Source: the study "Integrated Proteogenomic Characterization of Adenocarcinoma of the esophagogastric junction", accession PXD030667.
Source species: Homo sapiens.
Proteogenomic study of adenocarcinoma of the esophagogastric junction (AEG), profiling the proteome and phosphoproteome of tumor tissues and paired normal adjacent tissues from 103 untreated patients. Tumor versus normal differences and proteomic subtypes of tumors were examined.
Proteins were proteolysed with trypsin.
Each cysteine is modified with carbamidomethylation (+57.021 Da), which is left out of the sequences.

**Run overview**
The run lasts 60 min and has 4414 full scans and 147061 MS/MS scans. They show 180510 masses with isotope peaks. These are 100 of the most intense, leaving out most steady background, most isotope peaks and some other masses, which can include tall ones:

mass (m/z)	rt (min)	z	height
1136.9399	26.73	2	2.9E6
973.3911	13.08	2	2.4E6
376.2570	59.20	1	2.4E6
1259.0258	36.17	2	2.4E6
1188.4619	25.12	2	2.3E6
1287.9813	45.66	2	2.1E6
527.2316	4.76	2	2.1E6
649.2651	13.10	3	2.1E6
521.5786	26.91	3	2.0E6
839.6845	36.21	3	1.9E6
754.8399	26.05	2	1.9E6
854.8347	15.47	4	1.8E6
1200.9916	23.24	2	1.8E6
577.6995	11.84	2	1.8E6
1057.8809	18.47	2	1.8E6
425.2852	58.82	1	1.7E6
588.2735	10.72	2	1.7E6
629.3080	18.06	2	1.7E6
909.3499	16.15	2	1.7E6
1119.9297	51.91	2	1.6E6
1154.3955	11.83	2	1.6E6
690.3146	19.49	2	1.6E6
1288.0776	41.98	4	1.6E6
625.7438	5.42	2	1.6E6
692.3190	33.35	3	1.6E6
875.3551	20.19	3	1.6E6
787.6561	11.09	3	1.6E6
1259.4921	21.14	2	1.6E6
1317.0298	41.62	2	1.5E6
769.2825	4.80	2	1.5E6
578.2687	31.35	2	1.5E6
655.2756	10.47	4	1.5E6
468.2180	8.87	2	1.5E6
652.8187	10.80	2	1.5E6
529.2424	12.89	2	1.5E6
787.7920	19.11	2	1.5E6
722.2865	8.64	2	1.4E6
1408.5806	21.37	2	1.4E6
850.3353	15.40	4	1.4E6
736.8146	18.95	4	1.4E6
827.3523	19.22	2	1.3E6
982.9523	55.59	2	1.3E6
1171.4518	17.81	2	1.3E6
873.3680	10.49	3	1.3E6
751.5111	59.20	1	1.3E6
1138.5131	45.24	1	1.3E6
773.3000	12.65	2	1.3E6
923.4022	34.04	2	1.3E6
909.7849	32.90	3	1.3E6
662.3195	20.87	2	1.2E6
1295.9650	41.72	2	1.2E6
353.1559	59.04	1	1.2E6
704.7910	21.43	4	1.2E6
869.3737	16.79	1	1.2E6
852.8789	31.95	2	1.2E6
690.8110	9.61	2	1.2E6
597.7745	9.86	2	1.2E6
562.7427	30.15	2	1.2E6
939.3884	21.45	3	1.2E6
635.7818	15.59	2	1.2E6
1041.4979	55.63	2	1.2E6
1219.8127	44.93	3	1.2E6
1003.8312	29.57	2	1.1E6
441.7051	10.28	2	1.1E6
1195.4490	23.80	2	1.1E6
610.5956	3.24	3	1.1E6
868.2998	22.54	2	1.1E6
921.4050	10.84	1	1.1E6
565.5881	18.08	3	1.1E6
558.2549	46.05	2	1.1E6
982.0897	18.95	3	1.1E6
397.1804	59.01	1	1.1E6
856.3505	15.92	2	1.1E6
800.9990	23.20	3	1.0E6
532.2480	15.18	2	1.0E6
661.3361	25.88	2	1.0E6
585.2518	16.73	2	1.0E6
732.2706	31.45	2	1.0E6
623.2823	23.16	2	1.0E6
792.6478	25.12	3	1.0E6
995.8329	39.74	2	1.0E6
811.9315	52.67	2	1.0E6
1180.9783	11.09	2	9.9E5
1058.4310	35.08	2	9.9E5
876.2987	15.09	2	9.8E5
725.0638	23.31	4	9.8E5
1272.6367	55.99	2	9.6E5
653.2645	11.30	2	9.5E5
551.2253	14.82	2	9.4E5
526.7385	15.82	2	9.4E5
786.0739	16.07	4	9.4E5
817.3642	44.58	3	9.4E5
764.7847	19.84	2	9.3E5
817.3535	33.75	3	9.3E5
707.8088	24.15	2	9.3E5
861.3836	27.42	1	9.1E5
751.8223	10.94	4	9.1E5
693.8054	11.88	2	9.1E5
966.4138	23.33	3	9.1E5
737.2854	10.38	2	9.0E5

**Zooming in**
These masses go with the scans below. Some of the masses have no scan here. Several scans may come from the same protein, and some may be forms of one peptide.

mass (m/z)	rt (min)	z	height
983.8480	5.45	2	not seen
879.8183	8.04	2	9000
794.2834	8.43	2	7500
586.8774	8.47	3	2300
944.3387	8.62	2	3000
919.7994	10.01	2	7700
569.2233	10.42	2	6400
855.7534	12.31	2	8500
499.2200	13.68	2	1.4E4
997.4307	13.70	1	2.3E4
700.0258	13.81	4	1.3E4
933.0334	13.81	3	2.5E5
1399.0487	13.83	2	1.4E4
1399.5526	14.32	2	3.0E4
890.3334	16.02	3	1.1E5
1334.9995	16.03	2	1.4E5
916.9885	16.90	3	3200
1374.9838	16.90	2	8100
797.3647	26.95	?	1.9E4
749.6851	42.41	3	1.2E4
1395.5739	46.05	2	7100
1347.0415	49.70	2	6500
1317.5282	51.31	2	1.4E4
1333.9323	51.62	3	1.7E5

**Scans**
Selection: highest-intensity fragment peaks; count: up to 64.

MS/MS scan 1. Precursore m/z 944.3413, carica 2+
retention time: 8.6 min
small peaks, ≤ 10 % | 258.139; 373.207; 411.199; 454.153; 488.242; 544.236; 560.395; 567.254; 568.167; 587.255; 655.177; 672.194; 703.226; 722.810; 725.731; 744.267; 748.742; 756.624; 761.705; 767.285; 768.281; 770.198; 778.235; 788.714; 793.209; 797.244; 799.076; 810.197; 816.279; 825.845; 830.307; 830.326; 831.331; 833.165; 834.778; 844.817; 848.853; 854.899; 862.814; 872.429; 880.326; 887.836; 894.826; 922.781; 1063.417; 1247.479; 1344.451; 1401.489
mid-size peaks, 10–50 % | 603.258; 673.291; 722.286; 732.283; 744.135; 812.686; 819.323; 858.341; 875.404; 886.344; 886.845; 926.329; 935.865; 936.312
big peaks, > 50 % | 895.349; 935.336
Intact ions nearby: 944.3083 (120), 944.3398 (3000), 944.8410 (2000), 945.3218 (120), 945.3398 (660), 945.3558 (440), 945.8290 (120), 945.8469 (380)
Peaks accounted for: 373.207 is y(3) +PEK; 488.242 is y(4) +D; 603.258 is y(5) +D; 1344.451 is y(12); 544.236 is b(5); 858.341 is y(8)-H3PO4; 411.199 is b(4)-H2O; 895.349 is parent-H3PO4++; 935.336 is parent-H2O++
Proposed sequence: EKGNDSDGEGES(+79.97)DDPEK, 0.45; alternatively EKGNDS(+79.97)DGEGESDDPEK, 0.15
Protein: Vacuolar protein sorting-associated protein 4B (VPS4B, O75351), if the peptide is right

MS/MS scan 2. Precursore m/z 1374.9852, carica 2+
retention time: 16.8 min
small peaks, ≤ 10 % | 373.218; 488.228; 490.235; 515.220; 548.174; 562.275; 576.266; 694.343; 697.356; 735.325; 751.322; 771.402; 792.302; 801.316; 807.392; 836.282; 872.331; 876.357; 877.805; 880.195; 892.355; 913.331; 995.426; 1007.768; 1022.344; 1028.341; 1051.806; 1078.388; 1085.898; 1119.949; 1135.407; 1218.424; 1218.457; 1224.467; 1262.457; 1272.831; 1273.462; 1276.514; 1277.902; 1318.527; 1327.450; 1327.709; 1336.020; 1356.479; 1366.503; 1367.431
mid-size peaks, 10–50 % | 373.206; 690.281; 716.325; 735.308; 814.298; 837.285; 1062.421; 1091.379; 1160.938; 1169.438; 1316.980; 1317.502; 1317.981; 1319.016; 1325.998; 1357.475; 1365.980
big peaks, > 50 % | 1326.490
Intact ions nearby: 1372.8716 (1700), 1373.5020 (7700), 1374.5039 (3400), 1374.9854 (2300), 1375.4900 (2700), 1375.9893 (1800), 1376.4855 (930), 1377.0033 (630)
Peaks accounted for: 373.206 is y(3) +PEK; 488.228 is y(4) +D; 690.281 is y(6) +SD; 876.357 is y(8) +GE; 1062.421 is y(10) +GE; 1085.898 is y(20)++; 801.316 is y(7)-H2O; 1273.462 is b(12)-NH3; 1325.998 is parent-H3PO4++; 1365.980 is parent-H2O++; 548.174 is internal PS(+79.97)PAD
Proposed sequence: EGQPS(+79.97)PADEKGNDS(+79.97)DGEGESDDPEK, 0.90
Protein: Vacuolar protein sorting-associated protein 4B (VPS4B, O75351)

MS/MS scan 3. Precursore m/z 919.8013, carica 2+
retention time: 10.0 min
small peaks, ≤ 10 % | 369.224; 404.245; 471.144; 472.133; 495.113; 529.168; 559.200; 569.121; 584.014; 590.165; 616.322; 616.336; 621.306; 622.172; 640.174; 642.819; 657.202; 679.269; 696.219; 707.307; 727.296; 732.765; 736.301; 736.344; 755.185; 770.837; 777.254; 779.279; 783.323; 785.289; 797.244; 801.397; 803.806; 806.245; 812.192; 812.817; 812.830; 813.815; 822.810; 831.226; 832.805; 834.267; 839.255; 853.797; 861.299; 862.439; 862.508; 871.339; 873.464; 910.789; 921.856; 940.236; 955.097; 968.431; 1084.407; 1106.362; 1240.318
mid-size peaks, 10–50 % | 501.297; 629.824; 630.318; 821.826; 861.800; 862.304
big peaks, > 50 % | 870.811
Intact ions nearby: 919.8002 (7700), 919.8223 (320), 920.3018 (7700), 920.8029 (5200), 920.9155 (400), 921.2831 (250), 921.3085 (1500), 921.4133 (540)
Peaks accounted for: 404.245 is y(3) +EKK; 501.297 is y(4) +P; 616.336 is y(5) +D; 1084.407 is y(9); 834.267 is y(14)++; 569.121 is b(5); 755.185 is b(7) +GE; 812.192 is b(8) +G; 785.289 is y(14)-H3PO4++; 471.144 is b(5)-H3PO4; 657.202 is b(7)-H3PO4; 1240.318 is b(12)-H3PO4; 870.811 is parent-H3PO4++; 910.789 is parent-H2O++; 495.113 is internal S(+79.97)DDP
Proposed sequence: GNDS(+79.97)DGEGES(+79.97)DDPEKK, 0.90
Protein: Vacuolar protein sorting-associated protein 4B (VPS4B, O75351)

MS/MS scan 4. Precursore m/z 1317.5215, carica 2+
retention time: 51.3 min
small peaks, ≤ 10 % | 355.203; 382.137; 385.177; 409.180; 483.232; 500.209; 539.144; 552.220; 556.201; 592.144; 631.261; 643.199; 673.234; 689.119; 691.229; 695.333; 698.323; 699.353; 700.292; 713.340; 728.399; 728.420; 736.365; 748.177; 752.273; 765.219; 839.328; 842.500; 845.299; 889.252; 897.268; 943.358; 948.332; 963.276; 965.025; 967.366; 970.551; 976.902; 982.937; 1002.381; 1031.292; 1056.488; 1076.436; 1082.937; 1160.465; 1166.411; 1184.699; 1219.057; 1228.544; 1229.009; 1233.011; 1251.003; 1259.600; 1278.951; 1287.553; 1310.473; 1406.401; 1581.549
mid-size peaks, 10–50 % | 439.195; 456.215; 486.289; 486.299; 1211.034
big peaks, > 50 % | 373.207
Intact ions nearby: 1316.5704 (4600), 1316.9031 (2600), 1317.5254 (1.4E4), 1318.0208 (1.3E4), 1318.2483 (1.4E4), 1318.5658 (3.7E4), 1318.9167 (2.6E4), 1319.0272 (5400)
Peaks accounted for: 373.207 is y(3) +PEK; 486.289 is y(4) +I; 728.420 is y(6) +EL; 970.551 is y(8) +EI; 736.365 is y(12)++; 385.177 is b(4); 456.215 is b(5) +A; 700.292 is b(7) +DE; 1406.401 is b(12); 355.203 is y(3)-H2O; 1076.436 is y(18)-H3PO4++; 1233.011 is y(21)-H3PO4++; 439.195 is b(5)-NH3
Proposed sequence: AQGQADES(+79.97)S(+79.97)ENEEEEIELIPEK, 0.90
Protein: Jerky protein homolog-like (JRKL, Q9Y4A0)

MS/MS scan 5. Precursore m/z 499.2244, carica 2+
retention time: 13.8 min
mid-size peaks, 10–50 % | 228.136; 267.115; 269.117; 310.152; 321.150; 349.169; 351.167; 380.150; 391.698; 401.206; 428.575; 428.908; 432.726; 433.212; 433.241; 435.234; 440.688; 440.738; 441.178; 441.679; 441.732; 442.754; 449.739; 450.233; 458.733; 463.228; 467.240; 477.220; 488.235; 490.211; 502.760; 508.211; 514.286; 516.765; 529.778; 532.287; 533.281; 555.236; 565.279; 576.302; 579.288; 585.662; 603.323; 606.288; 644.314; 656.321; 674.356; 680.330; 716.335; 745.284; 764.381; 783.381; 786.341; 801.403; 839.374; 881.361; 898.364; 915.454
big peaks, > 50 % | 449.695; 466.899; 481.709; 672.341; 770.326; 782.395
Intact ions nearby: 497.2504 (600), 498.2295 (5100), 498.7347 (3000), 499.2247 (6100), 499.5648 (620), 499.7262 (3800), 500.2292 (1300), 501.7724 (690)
Peaks accounted for: 532.287 is y(4); 603.323 is y(5) +A; 770.326 is y(6) +S(+79.97); 898.364 is y(7) +Q; 449.695 is y(7)++; 228.136 is b(2) +VQ; 514.286 is y(4)-H2O; 672.341 is y(6)-H3PO4; 881.361 is y(7)-NH3; 440.688 is y(7)-H2O++; 441.178 is y(7)-NH3++; 606.288 is b(6)-H3PO4; 450.233 is parent-H3PO4++; 310.152 is internal ATH
Proposed sequence: VQS(+79.97)ATHFK, 0.95
Protein: Vacuolar protein sorting-associated protein 4B (VPS4B, O75351) (or a close relative)

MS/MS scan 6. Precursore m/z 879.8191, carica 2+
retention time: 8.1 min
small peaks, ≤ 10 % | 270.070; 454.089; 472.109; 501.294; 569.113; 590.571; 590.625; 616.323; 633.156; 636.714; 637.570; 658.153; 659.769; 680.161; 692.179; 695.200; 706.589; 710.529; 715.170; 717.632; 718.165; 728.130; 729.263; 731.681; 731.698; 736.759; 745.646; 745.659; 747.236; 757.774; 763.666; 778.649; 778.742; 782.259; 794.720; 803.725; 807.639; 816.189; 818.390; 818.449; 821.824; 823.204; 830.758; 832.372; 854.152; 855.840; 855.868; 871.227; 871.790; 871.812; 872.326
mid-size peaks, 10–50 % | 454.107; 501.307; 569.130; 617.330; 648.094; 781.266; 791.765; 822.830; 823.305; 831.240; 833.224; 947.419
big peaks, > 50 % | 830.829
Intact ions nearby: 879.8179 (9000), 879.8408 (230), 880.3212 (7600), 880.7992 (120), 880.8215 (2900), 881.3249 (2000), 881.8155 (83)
Relative to scan 3, this peptide measures about 79.96 Da lighter. Shared peaks include scan 3's b(5), y(4) and y(5).
Peaks accounted for: 501.307 is y(4); 616.323 is y(5) +D; 818.390 is y(7) +SD; 947.419 is y(8) +E; 454.089 is b(4); 569.130 is b(5) +D; 270.070 is b(3)-NH3; 757.774 is b(15)-H3PO4++; 830.829 is parent-H3PO4++
Proposed sequence: GNDS(+79.97)DGEGESDDPEKK, 0.85
Protein: Vacuolar protein sorting-associated protein 4B (VPS4B, O75351)

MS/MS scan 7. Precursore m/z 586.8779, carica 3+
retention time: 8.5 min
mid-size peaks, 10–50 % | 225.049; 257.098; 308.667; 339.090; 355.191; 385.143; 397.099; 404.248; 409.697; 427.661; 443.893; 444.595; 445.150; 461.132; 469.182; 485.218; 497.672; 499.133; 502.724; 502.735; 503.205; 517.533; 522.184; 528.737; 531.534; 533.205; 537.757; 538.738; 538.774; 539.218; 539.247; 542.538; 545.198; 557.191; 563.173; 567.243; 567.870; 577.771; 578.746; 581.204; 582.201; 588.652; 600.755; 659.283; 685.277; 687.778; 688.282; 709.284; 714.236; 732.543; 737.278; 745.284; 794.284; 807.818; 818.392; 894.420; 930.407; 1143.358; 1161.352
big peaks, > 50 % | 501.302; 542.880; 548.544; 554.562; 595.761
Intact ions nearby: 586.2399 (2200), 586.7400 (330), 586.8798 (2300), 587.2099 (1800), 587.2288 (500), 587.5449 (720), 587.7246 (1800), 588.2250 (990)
Against scan 3, the neutral mass is about 79.98 Da lighter. The peaks in common include scan 3's y(3) and y(4). Moved by the same mass, divided by the ion's charge: that scan's y(14)++ to 794.284.
Peaks accounted for: 404.248 is y(3) +EKK; 501.302 is y(4) +P; 308.667 is y(5)++ +D; 818.392 is y(7) +SD; 409.697 is y(7)++; 502.735 is y(9)++ +GE; 567.243 is y(10)++ +E; 595.761 is y(11)++ +G; 794.284 is y(14)++ +DS(+79.97)D; 567.870 is y(15)+++ +N; 930.407 is y(8)-NH3; 687.778 is y(13)-H3PO4++; 714.236 is b(8)-H3PO4; 581.204 is parent-NH3+++; 688.282 is y(13)-H3PO4++ isotope
Proposed sequence: GNDS(+79.97)DGEGESDDPEKK, 0.99
Protein: Vacuolar protein sorting-associated protein 4B (VPS4B, O75351)

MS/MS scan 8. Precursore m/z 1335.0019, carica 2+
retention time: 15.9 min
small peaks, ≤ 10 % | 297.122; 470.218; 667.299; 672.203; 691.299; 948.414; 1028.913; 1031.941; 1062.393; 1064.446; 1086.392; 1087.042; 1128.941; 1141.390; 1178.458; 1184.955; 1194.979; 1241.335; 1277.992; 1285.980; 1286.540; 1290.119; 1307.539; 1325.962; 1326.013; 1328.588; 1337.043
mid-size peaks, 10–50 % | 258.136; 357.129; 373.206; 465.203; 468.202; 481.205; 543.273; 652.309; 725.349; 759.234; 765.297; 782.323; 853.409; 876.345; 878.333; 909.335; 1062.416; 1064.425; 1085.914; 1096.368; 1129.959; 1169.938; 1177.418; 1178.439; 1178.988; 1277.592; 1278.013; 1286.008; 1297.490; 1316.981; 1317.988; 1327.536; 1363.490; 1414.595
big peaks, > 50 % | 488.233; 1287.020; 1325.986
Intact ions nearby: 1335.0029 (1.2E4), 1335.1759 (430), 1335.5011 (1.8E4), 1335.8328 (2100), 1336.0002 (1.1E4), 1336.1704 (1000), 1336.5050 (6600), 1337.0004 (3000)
Against scan 2, the neutral mass is about 79.97 Da lighter. Recurring here: that scan's y(3), y(4), y(8) and y(10).
Peaks accounted for: 373.206 is y(3) +PEK; 488.233 is y(4) +D; 876.345 is y(8); 1062.416 is y(10) +GE; 667.299 is b(7); 782.323 is b(8) +D; 470.218 is y(4)-H2O; 1128.941 is y(22)-H3PO4++; 297.122 is b(3)-H2O; 481.205 is b(5)-H2O; 765.297 is b(8)-NH3; 1307.539 is b(13)-H2O; 1286.008 is parent-H3PO4++; 1325.986 is parent-H2O++
Proposed sequence: EGQPSPADEKGNDS(+79.97)DGEGESDDPEK, 0.90
Protein: Vacuolar protein sorting-associated protein 4B (VPS4B, O75351)

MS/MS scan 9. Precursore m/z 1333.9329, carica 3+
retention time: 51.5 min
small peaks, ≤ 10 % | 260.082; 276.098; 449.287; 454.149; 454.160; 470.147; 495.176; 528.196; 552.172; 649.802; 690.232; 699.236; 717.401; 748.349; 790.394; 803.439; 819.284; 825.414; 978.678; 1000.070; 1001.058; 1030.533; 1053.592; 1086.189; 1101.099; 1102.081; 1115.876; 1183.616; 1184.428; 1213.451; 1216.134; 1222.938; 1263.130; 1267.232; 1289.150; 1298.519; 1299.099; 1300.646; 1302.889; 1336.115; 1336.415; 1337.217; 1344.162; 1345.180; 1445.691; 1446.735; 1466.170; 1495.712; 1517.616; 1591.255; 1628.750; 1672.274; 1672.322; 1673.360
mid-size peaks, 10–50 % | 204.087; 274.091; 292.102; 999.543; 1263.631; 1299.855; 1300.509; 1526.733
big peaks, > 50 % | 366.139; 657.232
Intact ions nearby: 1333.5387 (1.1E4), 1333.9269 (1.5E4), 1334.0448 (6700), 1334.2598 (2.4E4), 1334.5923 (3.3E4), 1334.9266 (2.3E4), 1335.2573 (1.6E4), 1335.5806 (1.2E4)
Peaks accounted for: -
Proposed sequence: unknown

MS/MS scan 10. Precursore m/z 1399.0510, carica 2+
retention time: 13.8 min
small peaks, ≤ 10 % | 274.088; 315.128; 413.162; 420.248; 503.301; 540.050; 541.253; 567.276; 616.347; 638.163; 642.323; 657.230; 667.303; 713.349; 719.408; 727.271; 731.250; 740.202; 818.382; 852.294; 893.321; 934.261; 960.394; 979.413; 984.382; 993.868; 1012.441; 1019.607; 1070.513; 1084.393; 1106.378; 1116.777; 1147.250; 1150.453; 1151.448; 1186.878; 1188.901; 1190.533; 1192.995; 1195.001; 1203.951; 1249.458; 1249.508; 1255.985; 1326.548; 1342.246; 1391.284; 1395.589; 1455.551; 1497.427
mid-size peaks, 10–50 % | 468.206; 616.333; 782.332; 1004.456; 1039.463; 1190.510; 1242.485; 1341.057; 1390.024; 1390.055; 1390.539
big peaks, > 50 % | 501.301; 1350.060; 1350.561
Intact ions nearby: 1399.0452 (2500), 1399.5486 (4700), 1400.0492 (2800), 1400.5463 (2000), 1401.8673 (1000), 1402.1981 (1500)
Relative to scan 8, the neutral mass is about 128.10 Da heavier. The peaks in common include that scan's b(7) and b(8). Shifted by that mass: that scan's y(3) to 501.301 (y(4) here), y(4) to 616.333 (y(5) here), y(8) to 1004.456 (y(9) here), y(10) to 1190.510 (y(11) here).
Peaks accounted for: 501.301 is y(4); 616.333 is y(5) +D; 818.382 is y(7) +SD; 1004.456 is y(9) +GE; 1190.510 is y(11) +GE; 315.128 is b(3) +EGQ; 667.303 is b(7); 782.332 is b(8) +D; 1039.463 is b(10) +EK; 713.349 is y(6)-H2O; 1192.995 is y(23)-H3PO4++; 1188.901 is b(23)-NH3++; 1350.060 is parent-H3PO4++; 1390.055 is parent-H2O++; 1390.539 is parent-NH3++; 413.162 is internal PADE; 468.206 is internal PSPAD; 1350.561 is parent-H3PO4++ isotope
Proposed sequence: EGQPSPADEKGNDS(+79.97)DGEGESDDPEKK, 0.90
Protein: Vacuolar protein sorting-associated protein 4B (VPS4B, O75351)

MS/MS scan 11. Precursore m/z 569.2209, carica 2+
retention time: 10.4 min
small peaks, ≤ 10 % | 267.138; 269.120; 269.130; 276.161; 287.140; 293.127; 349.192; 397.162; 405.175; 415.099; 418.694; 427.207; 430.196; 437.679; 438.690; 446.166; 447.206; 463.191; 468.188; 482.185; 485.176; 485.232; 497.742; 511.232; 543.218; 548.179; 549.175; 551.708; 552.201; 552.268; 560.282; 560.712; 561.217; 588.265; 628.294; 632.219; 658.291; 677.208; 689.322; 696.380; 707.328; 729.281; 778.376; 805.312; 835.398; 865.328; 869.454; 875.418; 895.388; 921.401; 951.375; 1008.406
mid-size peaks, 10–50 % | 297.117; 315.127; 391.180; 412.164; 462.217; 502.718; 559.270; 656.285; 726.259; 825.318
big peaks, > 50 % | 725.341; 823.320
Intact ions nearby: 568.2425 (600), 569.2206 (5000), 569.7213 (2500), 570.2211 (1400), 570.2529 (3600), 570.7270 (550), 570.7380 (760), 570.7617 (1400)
Peaks accounted for: 391.180 is y(3) +DEK; 462.217 is y(4) +A; 559.270 is y(5) +P; 726.259 is y(6) +S(+79.97); 823.320 is y(7) +P; 412.164 is y(7)++; 951.375 is y(8) +Q; 1008.406 is y(9) +G; 315.127 is b(3) +EGQ; 628.294 is y(6)-H3PO4; 725.341 is y(7)-H3PO4; 805.312 is y(7)-H2O; 427.207 is y(8)-H3PO4++; 297.117 is b(3)-H2O; 560.712 is parent-NH3++
Proposed sequence: EGQPS(+79.97)PADEK, 0.99
Protein: Vacuolar protein sorting-associated protein 4B (VPS4B, O75351)

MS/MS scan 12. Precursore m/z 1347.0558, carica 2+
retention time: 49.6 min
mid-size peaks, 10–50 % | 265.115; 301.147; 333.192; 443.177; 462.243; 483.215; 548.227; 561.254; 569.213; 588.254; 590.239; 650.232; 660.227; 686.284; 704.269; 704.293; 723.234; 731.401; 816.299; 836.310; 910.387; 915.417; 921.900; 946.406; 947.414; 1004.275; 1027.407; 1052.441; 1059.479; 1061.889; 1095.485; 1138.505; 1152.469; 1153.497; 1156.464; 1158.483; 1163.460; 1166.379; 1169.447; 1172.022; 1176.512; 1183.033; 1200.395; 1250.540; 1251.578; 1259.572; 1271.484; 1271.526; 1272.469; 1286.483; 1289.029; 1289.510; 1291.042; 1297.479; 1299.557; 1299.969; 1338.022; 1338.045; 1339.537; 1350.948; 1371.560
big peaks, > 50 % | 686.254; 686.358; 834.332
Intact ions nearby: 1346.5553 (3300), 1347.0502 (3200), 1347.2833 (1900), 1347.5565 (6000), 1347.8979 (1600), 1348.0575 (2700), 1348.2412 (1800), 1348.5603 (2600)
Peaks accounted for: 333.192 is y(3) +GTR; 686.358 is y(6) +PQQ; 1027.407 is y(9) +SSS(+79.97); 1156.464 is y(10) +E; 1271.484 is y(11) +D; 921.900 is y(16)++; 704.269 is b(7); 686.254 is b(7)-H2O; 946.406 is b(9)-H2O; 1176.512 is b(11)-H2O; 1338.045 is parent-H2O++
Proposed sequence: ESSSPESFITEEVDESSS(+79.97)PQQGTR, 0.75; alternatively ESSSPESFITEEVDESS(+79.97)SPQQGTR, 0.10; alternatively ESSSPESFITEEVDES(+79.97)SSPQQGTR, 0.10
Protein: E3 ubiquitin-protein ligase MGRN1 (MGRN1, O60291)

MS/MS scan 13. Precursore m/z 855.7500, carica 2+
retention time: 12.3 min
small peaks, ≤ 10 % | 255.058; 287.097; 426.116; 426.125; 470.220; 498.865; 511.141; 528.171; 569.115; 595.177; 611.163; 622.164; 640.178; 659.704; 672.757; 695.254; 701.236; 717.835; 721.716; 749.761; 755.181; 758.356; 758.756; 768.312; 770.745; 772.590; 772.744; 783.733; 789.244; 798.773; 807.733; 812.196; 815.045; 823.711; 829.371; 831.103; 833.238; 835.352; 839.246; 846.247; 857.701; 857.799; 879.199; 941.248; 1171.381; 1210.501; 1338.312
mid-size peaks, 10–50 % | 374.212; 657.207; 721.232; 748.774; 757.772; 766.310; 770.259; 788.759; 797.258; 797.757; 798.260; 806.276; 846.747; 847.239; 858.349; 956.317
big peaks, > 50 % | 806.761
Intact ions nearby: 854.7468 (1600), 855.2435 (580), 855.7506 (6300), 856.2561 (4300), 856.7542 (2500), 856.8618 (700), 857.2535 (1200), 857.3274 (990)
Compared with scan 3, the neutral mass is about 128.10 Da lighter. The peaks in common include scan 3's b(5), b(7) and b(8). Moved by the same mass: that scan's y(9) to 956.317 (y(8) here).
Peaks accounted for: 770.259 is y(6); 956.317 is y(8) +GE; 287.097 is b(3) +GND; 569.115 is b(5) +S(+79.97)D; 755.181 is b(7) +GE; 812.196 is b(8) +G; 941.248 is b(9) +E; 1338.312 is b(12) +S(+79.97)DD; 470.220 is y(4)-H2O; 858.349 is y(8)-H3PO4; 721.232 is y(13)-H3PO4++; 528.171 is b(6)-H3PO4; 657.207 is b(7)-H3PO4; 806.761 is parent-H3PO4++; 846.747 is parent-H2O++; 847.239 is parent-NH3++
Proposed sequence: GNDS(+79.97)DGEGES(+79.97)DDPEK, 0.99
Protein: Vacuolar protein sorting-associated protein 4B (VPS4B, O75351)

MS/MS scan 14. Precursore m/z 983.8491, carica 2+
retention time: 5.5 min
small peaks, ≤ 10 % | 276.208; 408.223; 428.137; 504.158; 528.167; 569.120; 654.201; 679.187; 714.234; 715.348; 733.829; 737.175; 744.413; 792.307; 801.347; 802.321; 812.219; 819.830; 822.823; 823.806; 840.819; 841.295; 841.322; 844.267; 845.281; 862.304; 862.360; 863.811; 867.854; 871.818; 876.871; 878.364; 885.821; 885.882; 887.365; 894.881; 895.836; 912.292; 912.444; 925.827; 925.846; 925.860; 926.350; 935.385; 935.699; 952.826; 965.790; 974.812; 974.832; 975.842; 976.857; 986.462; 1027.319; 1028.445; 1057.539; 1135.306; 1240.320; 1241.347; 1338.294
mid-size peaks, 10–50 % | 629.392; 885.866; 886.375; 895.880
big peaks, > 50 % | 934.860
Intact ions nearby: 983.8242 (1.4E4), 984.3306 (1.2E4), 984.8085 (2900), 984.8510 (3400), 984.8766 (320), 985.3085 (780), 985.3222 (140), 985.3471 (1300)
Peaks accounted for: 629.392 is y(5); 744.413 is y(6) +D; 840.819 is y(14)++; 569.120 is b(5); 812.219 is b(8) +GEG; 1338.294 is b(12); 528.167 is b(6)-H3PO4; 737.175 is b(7)-H2O; 714.234 is b(8)-H3PO4; 1240.320 is b(12)-H3PO4; 934.860 is parent-H3PO4++; 974.832 is parent-H2O++; 841.322 is y(14)++ isotope
Proposed sequence: GNDS(+79.97)DGEGES(+79.97)DDPEKKK, 0.90
Protein: Vacuolar protein sorting-associated protein 4B (VPS4B, O75351)

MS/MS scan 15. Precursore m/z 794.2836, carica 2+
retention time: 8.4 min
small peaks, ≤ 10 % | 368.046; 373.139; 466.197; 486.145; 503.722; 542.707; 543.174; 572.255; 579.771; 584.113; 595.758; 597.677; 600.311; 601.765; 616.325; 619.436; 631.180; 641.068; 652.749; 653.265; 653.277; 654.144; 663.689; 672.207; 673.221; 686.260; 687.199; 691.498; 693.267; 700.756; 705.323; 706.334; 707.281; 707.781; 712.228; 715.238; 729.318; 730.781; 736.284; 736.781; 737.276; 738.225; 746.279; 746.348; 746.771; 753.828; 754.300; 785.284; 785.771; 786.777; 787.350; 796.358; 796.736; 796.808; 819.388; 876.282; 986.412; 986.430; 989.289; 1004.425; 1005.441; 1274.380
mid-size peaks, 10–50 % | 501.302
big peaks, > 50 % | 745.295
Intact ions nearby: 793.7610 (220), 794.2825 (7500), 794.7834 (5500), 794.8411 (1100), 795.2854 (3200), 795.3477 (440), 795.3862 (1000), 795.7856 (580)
Peaks accounted for: 501.302 is y(4); 616.325 is y(5) +D; 595.758 is y(11)++; 653.277 is y(12)++ +D; 736.781 is y(13)++ +S(+79.97); 584.113 is b(5); 986.430 is y(9)-H2O; 486.145 is b(5)-H3PO4; 543.174 is b(6)-H3PO4; 672.207 is b(7)-H3PO4; 989.289 is b(10)-H3PO4; 712.228 is b(13)-H2O++; 745.295 is parent-H3PO4++; 785.284 is parent-H2O++; 785.771 is parent-NH3++; 737.276 is y(13)++ isotope
Proposed sequence: DS(+79.97)DGEGESDDPEKK, 0.95
Protein: Vacuolar protein sorting-associated protein 4B (VPS4B, O75351)

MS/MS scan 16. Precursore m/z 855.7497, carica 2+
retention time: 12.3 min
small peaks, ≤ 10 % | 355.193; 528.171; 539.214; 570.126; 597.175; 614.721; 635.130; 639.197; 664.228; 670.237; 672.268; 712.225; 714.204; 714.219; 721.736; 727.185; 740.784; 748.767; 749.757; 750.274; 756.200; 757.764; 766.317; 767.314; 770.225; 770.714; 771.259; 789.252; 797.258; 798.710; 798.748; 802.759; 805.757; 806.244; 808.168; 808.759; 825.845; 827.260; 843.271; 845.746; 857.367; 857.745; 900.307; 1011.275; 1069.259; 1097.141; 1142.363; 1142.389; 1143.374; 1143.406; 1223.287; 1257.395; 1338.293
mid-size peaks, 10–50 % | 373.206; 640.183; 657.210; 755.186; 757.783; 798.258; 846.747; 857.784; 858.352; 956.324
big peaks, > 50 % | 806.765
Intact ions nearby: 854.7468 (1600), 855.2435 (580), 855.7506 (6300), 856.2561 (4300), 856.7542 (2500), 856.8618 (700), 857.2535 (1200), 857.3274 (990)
The same precursor as scan 13 and at about the same time. Shared peaks include scan 13's b(7), b(12) and y(8).
Peaks accounted for: 373.206 is y(3) +PEK; 956.324 is y(8); 1142.389 is y(10) +GE; 1257.395 is y(11) +D; 770.225 is y(13)++ +DS(+79.97); 827.260 is y(14)++ +N; 755.186 is b(7); 1223.287 is b(11); 1338.293 is b(12) +D; 355.193 is y(3)-H2O; 858.352 is y(8)-H3PO4; 528.171 is b(6)-H3PO4; 657.210 is b(7)-H3PO4; 714.219 is b(8)-H3PO4; 843.271 is b(9)-H3PO4; 806.765 is parent-H3PO4++; 846.747 is parent-H2O++
Proposed sequence: GNDS(+79.97)DGEGES(+79.97)DDPEK, 0.99
Protein: Vacuolar protein sorting-associated protein 4B (VPS4B, O75351)

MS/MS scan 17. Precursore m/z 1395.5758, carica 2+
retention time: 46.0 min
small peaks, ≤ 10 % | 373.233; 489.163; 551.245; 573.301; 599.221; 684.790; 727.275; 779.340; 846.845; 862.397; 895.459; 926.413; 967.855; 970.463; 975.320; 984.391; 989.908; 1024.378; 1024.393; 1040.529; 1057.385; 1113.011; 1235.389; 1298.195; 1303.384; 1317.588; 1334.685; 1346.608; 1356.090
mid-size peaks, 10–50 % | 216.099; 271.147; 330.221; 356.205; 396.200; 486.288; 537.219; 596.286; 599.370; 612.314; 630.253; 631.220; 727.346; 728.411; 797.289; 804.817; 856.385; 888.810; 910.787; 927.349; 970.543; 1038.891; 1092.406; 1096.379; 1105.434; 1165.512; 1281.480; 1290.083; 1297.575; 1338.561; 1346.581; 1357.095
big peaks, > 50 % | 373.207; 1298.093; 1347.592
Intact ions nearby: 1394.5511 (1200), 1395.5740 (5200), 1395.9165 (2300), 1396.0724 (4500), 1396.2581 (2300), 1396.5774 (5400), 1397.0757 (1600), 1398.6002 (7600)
Compared with scan 4, the neutral mass is about 156.11 Da heavier. The peaks in common include that scan's y(3), y(4), y(6) and y(8). Shifted by that mass: that scan's b(5) to 612.314 (b(6) here), b(7) to 856.385 (b(8) here).
Peaks accounted for: 373.207 is y(3) +PEK; 486.288 is y(4) +I; 599.370 is y(5) +L; 728.411 is y(6) +E; 970.543 is y(8) +EI; 356.205 is b(3) +RAQ; 612.314 is b(6) +GQA; 727.346 is b(7) +D; 856.385 is b(8) +E; 910.787 is b(15)++; 975.320 is b(16)++ +E; 1096.379 is b(18)++ +IE; 396.200 is b(4)-NH3; 1092.406 is b(10)-H3PO4; 797.289 is b(14)-H3PO4++; 1346.581 is parent-H3PO4++
Proposed sequence: RAQGQADES(+79.97)S(+79.97)ENEEEEIELIPEK, 0.99
Protein: Jerky protein homolog-like (JRKL, Q9Y4A0)

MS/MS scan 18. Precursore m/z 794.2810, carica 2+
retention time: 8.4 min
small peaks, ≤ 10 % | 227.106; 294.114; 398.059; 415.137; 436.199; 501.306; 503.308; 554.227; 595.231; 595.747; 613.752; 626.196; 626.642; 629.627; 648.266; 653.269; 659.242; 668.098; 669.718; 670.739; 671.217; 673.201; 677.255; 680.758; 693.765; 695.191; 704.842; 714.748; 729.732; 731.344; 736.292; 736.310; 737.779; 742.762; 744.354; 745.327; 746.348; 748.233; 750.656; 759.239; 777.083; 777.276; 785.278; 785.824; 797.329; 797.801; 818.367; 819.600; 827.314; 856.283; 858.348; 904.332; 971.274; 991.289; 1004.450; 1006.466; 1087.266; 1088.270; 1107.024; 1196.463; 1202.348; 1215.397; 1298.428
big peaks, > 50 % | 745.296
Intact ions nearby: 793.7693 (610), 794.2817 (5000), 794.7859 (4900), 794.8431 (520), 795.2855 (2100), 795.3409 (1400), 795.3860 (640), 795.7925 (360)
Peaks accounted for: 501.306 is y(4); 731.344 is y(6) +DD; 1004.450 is y(9) +GES; 653.269 is y(12)++ +DGE; 398.059 is b(3) +DS(+79.97)D; 1087.266 is b(10); 759.239 is b(8)-H3PO4; 1215.397 is b(12)-H3PO4; 745.296 is parent-H3PO4++; 785.278 is parent-H2O++
Proposed sequence: DS(+79.97)DGEGESDDPEKK, 0.40
Protein: Vacuolar protein sorting-associated protein 4B (VPS4B, O75351), if the peptide is right

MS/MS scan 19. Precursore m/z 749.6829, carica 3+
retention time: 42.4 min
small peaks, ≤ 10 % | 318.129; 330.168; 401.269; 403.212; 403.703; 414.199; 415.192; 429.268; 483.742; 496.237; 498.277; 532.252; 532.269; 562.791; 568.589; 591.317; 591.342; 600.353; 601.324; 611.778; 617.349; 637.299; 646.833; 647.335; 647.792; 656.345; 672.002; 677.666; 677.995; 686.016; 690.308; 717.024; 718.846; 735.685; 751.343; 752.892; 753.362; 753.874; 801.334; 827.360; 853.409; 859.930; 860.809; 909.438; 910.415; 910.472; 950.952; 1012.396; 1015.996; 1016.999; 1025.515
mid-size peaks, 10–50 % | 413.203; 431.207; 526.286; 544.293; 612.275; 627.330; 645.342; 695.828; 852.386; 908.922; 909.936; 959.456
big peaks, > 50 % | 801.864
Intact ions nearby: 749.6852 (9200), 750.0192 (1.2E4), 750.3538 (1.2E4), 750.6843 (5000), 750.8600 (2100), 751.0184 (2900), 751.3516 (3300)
Peaks accounted for: 611.778 is y(10)++; 695.828 is y(12)++ +PA; 801.864 is y(14)++ +PD; 852.386 is y(15)++ +T; 908.922 is y(16)++ +L; 959.456 is y(17)++ +T; 1015.996 is y(18)++ +L; 677.666 is y(18)+++; 330.168 is b(3) +SEL; 431.207 is b(4) +T; 544.293 is b(5) +L; 645.342 is b(6) +T; 1025.515 is b(10); 591.342 is y(5)-H3PO4; 562.791 is y(10)-H3PO4++; 646.833 is y(12)-H3PO4++; 859.930 is y(16)-H3PO4++; 910.472 is y(17)-H3PO4++; 950.952 is y(17)-NH3++; 413.203 is b(4)-H2O; 526.286 is b(5)-H2O; 627.330 is b(6)-H2O; 617.349 is a(6); 717.024 is parent-H3PO4+++; 429.268 is internal LTLT; 647.335 is y(12)-H3PO4++ isotope; 677.995 is y(18)+++ isotope
Proposed sequence: SELTLTPDPAPPMAHS(+79.97)PLHR, 0.90
Protein: Sphingosine kinase 2 (SPHK2, Q9NRA0)

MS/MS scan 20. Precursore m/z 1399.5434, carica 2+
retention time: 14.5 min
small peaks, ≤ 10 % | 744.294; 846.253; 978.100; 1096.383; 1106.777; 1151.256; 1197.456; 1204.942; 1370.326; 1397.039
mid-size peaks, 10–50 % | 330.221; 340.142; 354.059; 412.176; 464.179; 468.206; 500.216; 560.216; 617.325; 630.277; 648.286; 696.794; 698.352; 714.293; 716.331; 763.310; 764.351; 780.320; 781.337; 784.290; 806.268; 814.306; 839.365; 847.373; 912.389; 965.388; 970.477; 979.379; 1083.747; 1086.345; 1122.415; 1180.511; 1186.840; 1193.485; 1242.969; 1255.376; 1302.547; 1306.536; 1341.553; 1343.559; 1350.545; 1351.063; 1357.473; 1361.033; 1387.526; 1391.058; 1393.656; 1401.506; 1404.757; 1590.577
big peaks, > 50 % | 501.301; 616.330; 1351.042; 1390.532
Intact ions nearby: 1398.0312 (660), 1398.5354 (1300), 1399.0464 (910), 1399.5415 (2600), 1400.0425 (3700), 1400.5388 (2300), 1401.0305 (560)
Peaks accounted for: 501.301 is y(4); 616.330 is y(5) +D; 696.794 is y(13)++; 1193.485 is y(22)++; 412.176 is b(4); 1387.526 is b(13)-H2O; 1590.577 is b(15)-NH3; 1390.532 is parent-NH3++
Proposed sequence: EGQPS(+79.97)PADEKGNDSDGEGESDDPEKK picked at isotope +1, 0.20; alternatively EGQPS(+79.97)PADEKGN(+0.98)DSDGEGESDDPEKK, 0.05; alternatively EGQPSPADEKGNDS(+79.97)DGEGESDDPEKK picked at isotope +1, 0.05
Protein: Vacuolar protein sorting-associated protein 4B (VPS4B, O75351), if the peptide is right

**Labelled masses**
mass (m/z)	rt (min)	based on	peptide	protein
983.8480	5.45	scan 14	GNDS(+79.97)DGEGES(+79.97)DDPEKKK	VPS4B
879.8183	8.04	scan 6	GNDS(+79.97)DGEGESDDPEKK	VPS4B
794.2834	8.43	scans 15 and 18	DS(+79.97)DGEGESDDPEKK	VPS4B
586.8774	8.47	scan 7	GNDS(+79.97)DGEGESDDPEKK	VPS4B
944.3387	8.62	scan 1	EKGNDSDGEGES(+79.97)DDPEK (only a guess)	VPS4B, if the peptide is right
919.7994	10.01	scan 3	GNDS(+79.97)DGEGES(+79.97)DDPEKK	VPS4B
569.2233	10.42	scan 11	EGQPS(+79.97)PADEK	VPS4B
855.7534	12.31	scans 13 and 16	GNDS(+79.97)DGEGES(+79.97)DDPEK	VPS4B
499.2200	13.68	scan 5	VQS(+79.97)ATHFK	VPS4B (or a close relative)
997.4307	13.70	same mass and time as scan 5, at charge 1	VQS(+79.97)ATHFK	VPS4B (or a close relative)
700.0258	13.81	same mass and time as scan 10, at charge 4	EGQPSPADEKGNDS(+79.97)DGEGESDDPEKK	VPS4B
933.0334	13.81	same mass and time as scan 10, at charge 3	EGQPSPADEKGNDS(+79.97)DGEGESDDPEKK	VPS4B
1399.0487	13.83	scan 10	EGQPSPADEKGNDS(+79.97)DGEGESDDPEKK	VPS4B
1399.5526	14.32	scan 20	EGQPS(+79.97)PADEKGNDSDGEGESDDPEKK picked at isotope +1 (only a guess)	VPS4B, if the peptide is right
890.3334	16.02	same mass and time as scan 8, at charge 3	EGQPSPADEKGNDS(+79.97)DGEGESDDPEK	VPS4B
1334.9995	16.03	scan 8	EGQPSPADEKGNDS(+79.97)DGEGESDDPEK	VPS4B
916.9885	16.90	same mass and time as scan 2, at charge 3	EGQPS(+79.97)PADEKGNDS(+79.97)DGEGESDDPEK	VPS4B
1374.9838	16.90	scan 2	EGQPS(+79.97)PADEKGNDS(+79.97)DGEGESDDPEK	VPS4B
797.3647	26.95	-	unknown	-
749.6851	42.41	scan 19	SELTLTPDPAPPMAHS(+79.97)PLHR	SPHK2
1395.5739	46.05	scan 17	RAQGQADES(+79.97)S(+79.97)ENEEEEIELIPEK	JRKL
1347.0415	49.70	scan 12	ESSSPESFITEEVDESSS(+79.97)PQQGTR (site uncertain)	MGRN1
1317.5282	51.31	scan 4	AQGQADES(+79.97)S(+79.97)ENEEEEIELIPEK	JRKL
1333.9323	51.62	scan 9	unknown	-

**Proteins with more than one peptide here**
- Scans 2, 3, 5, 6, 7, 8, 10, 11, 13, 14, 15 and 16: 8 peptides of Vacuolar protein sorting-associated protein 4B (VPS4B, O75351). These scans cover residues 89-115 and 356-363 of its 444 residues. 1 of the peptides could also come from a close relative. Scans 1, 18 and 20 may belong here too.
- Scans 4 and 17: 2 peptides of Jerky protein homolog-like (JRKL, Q9Y4A0). These scans cover residues 452-474 of its 524 residues.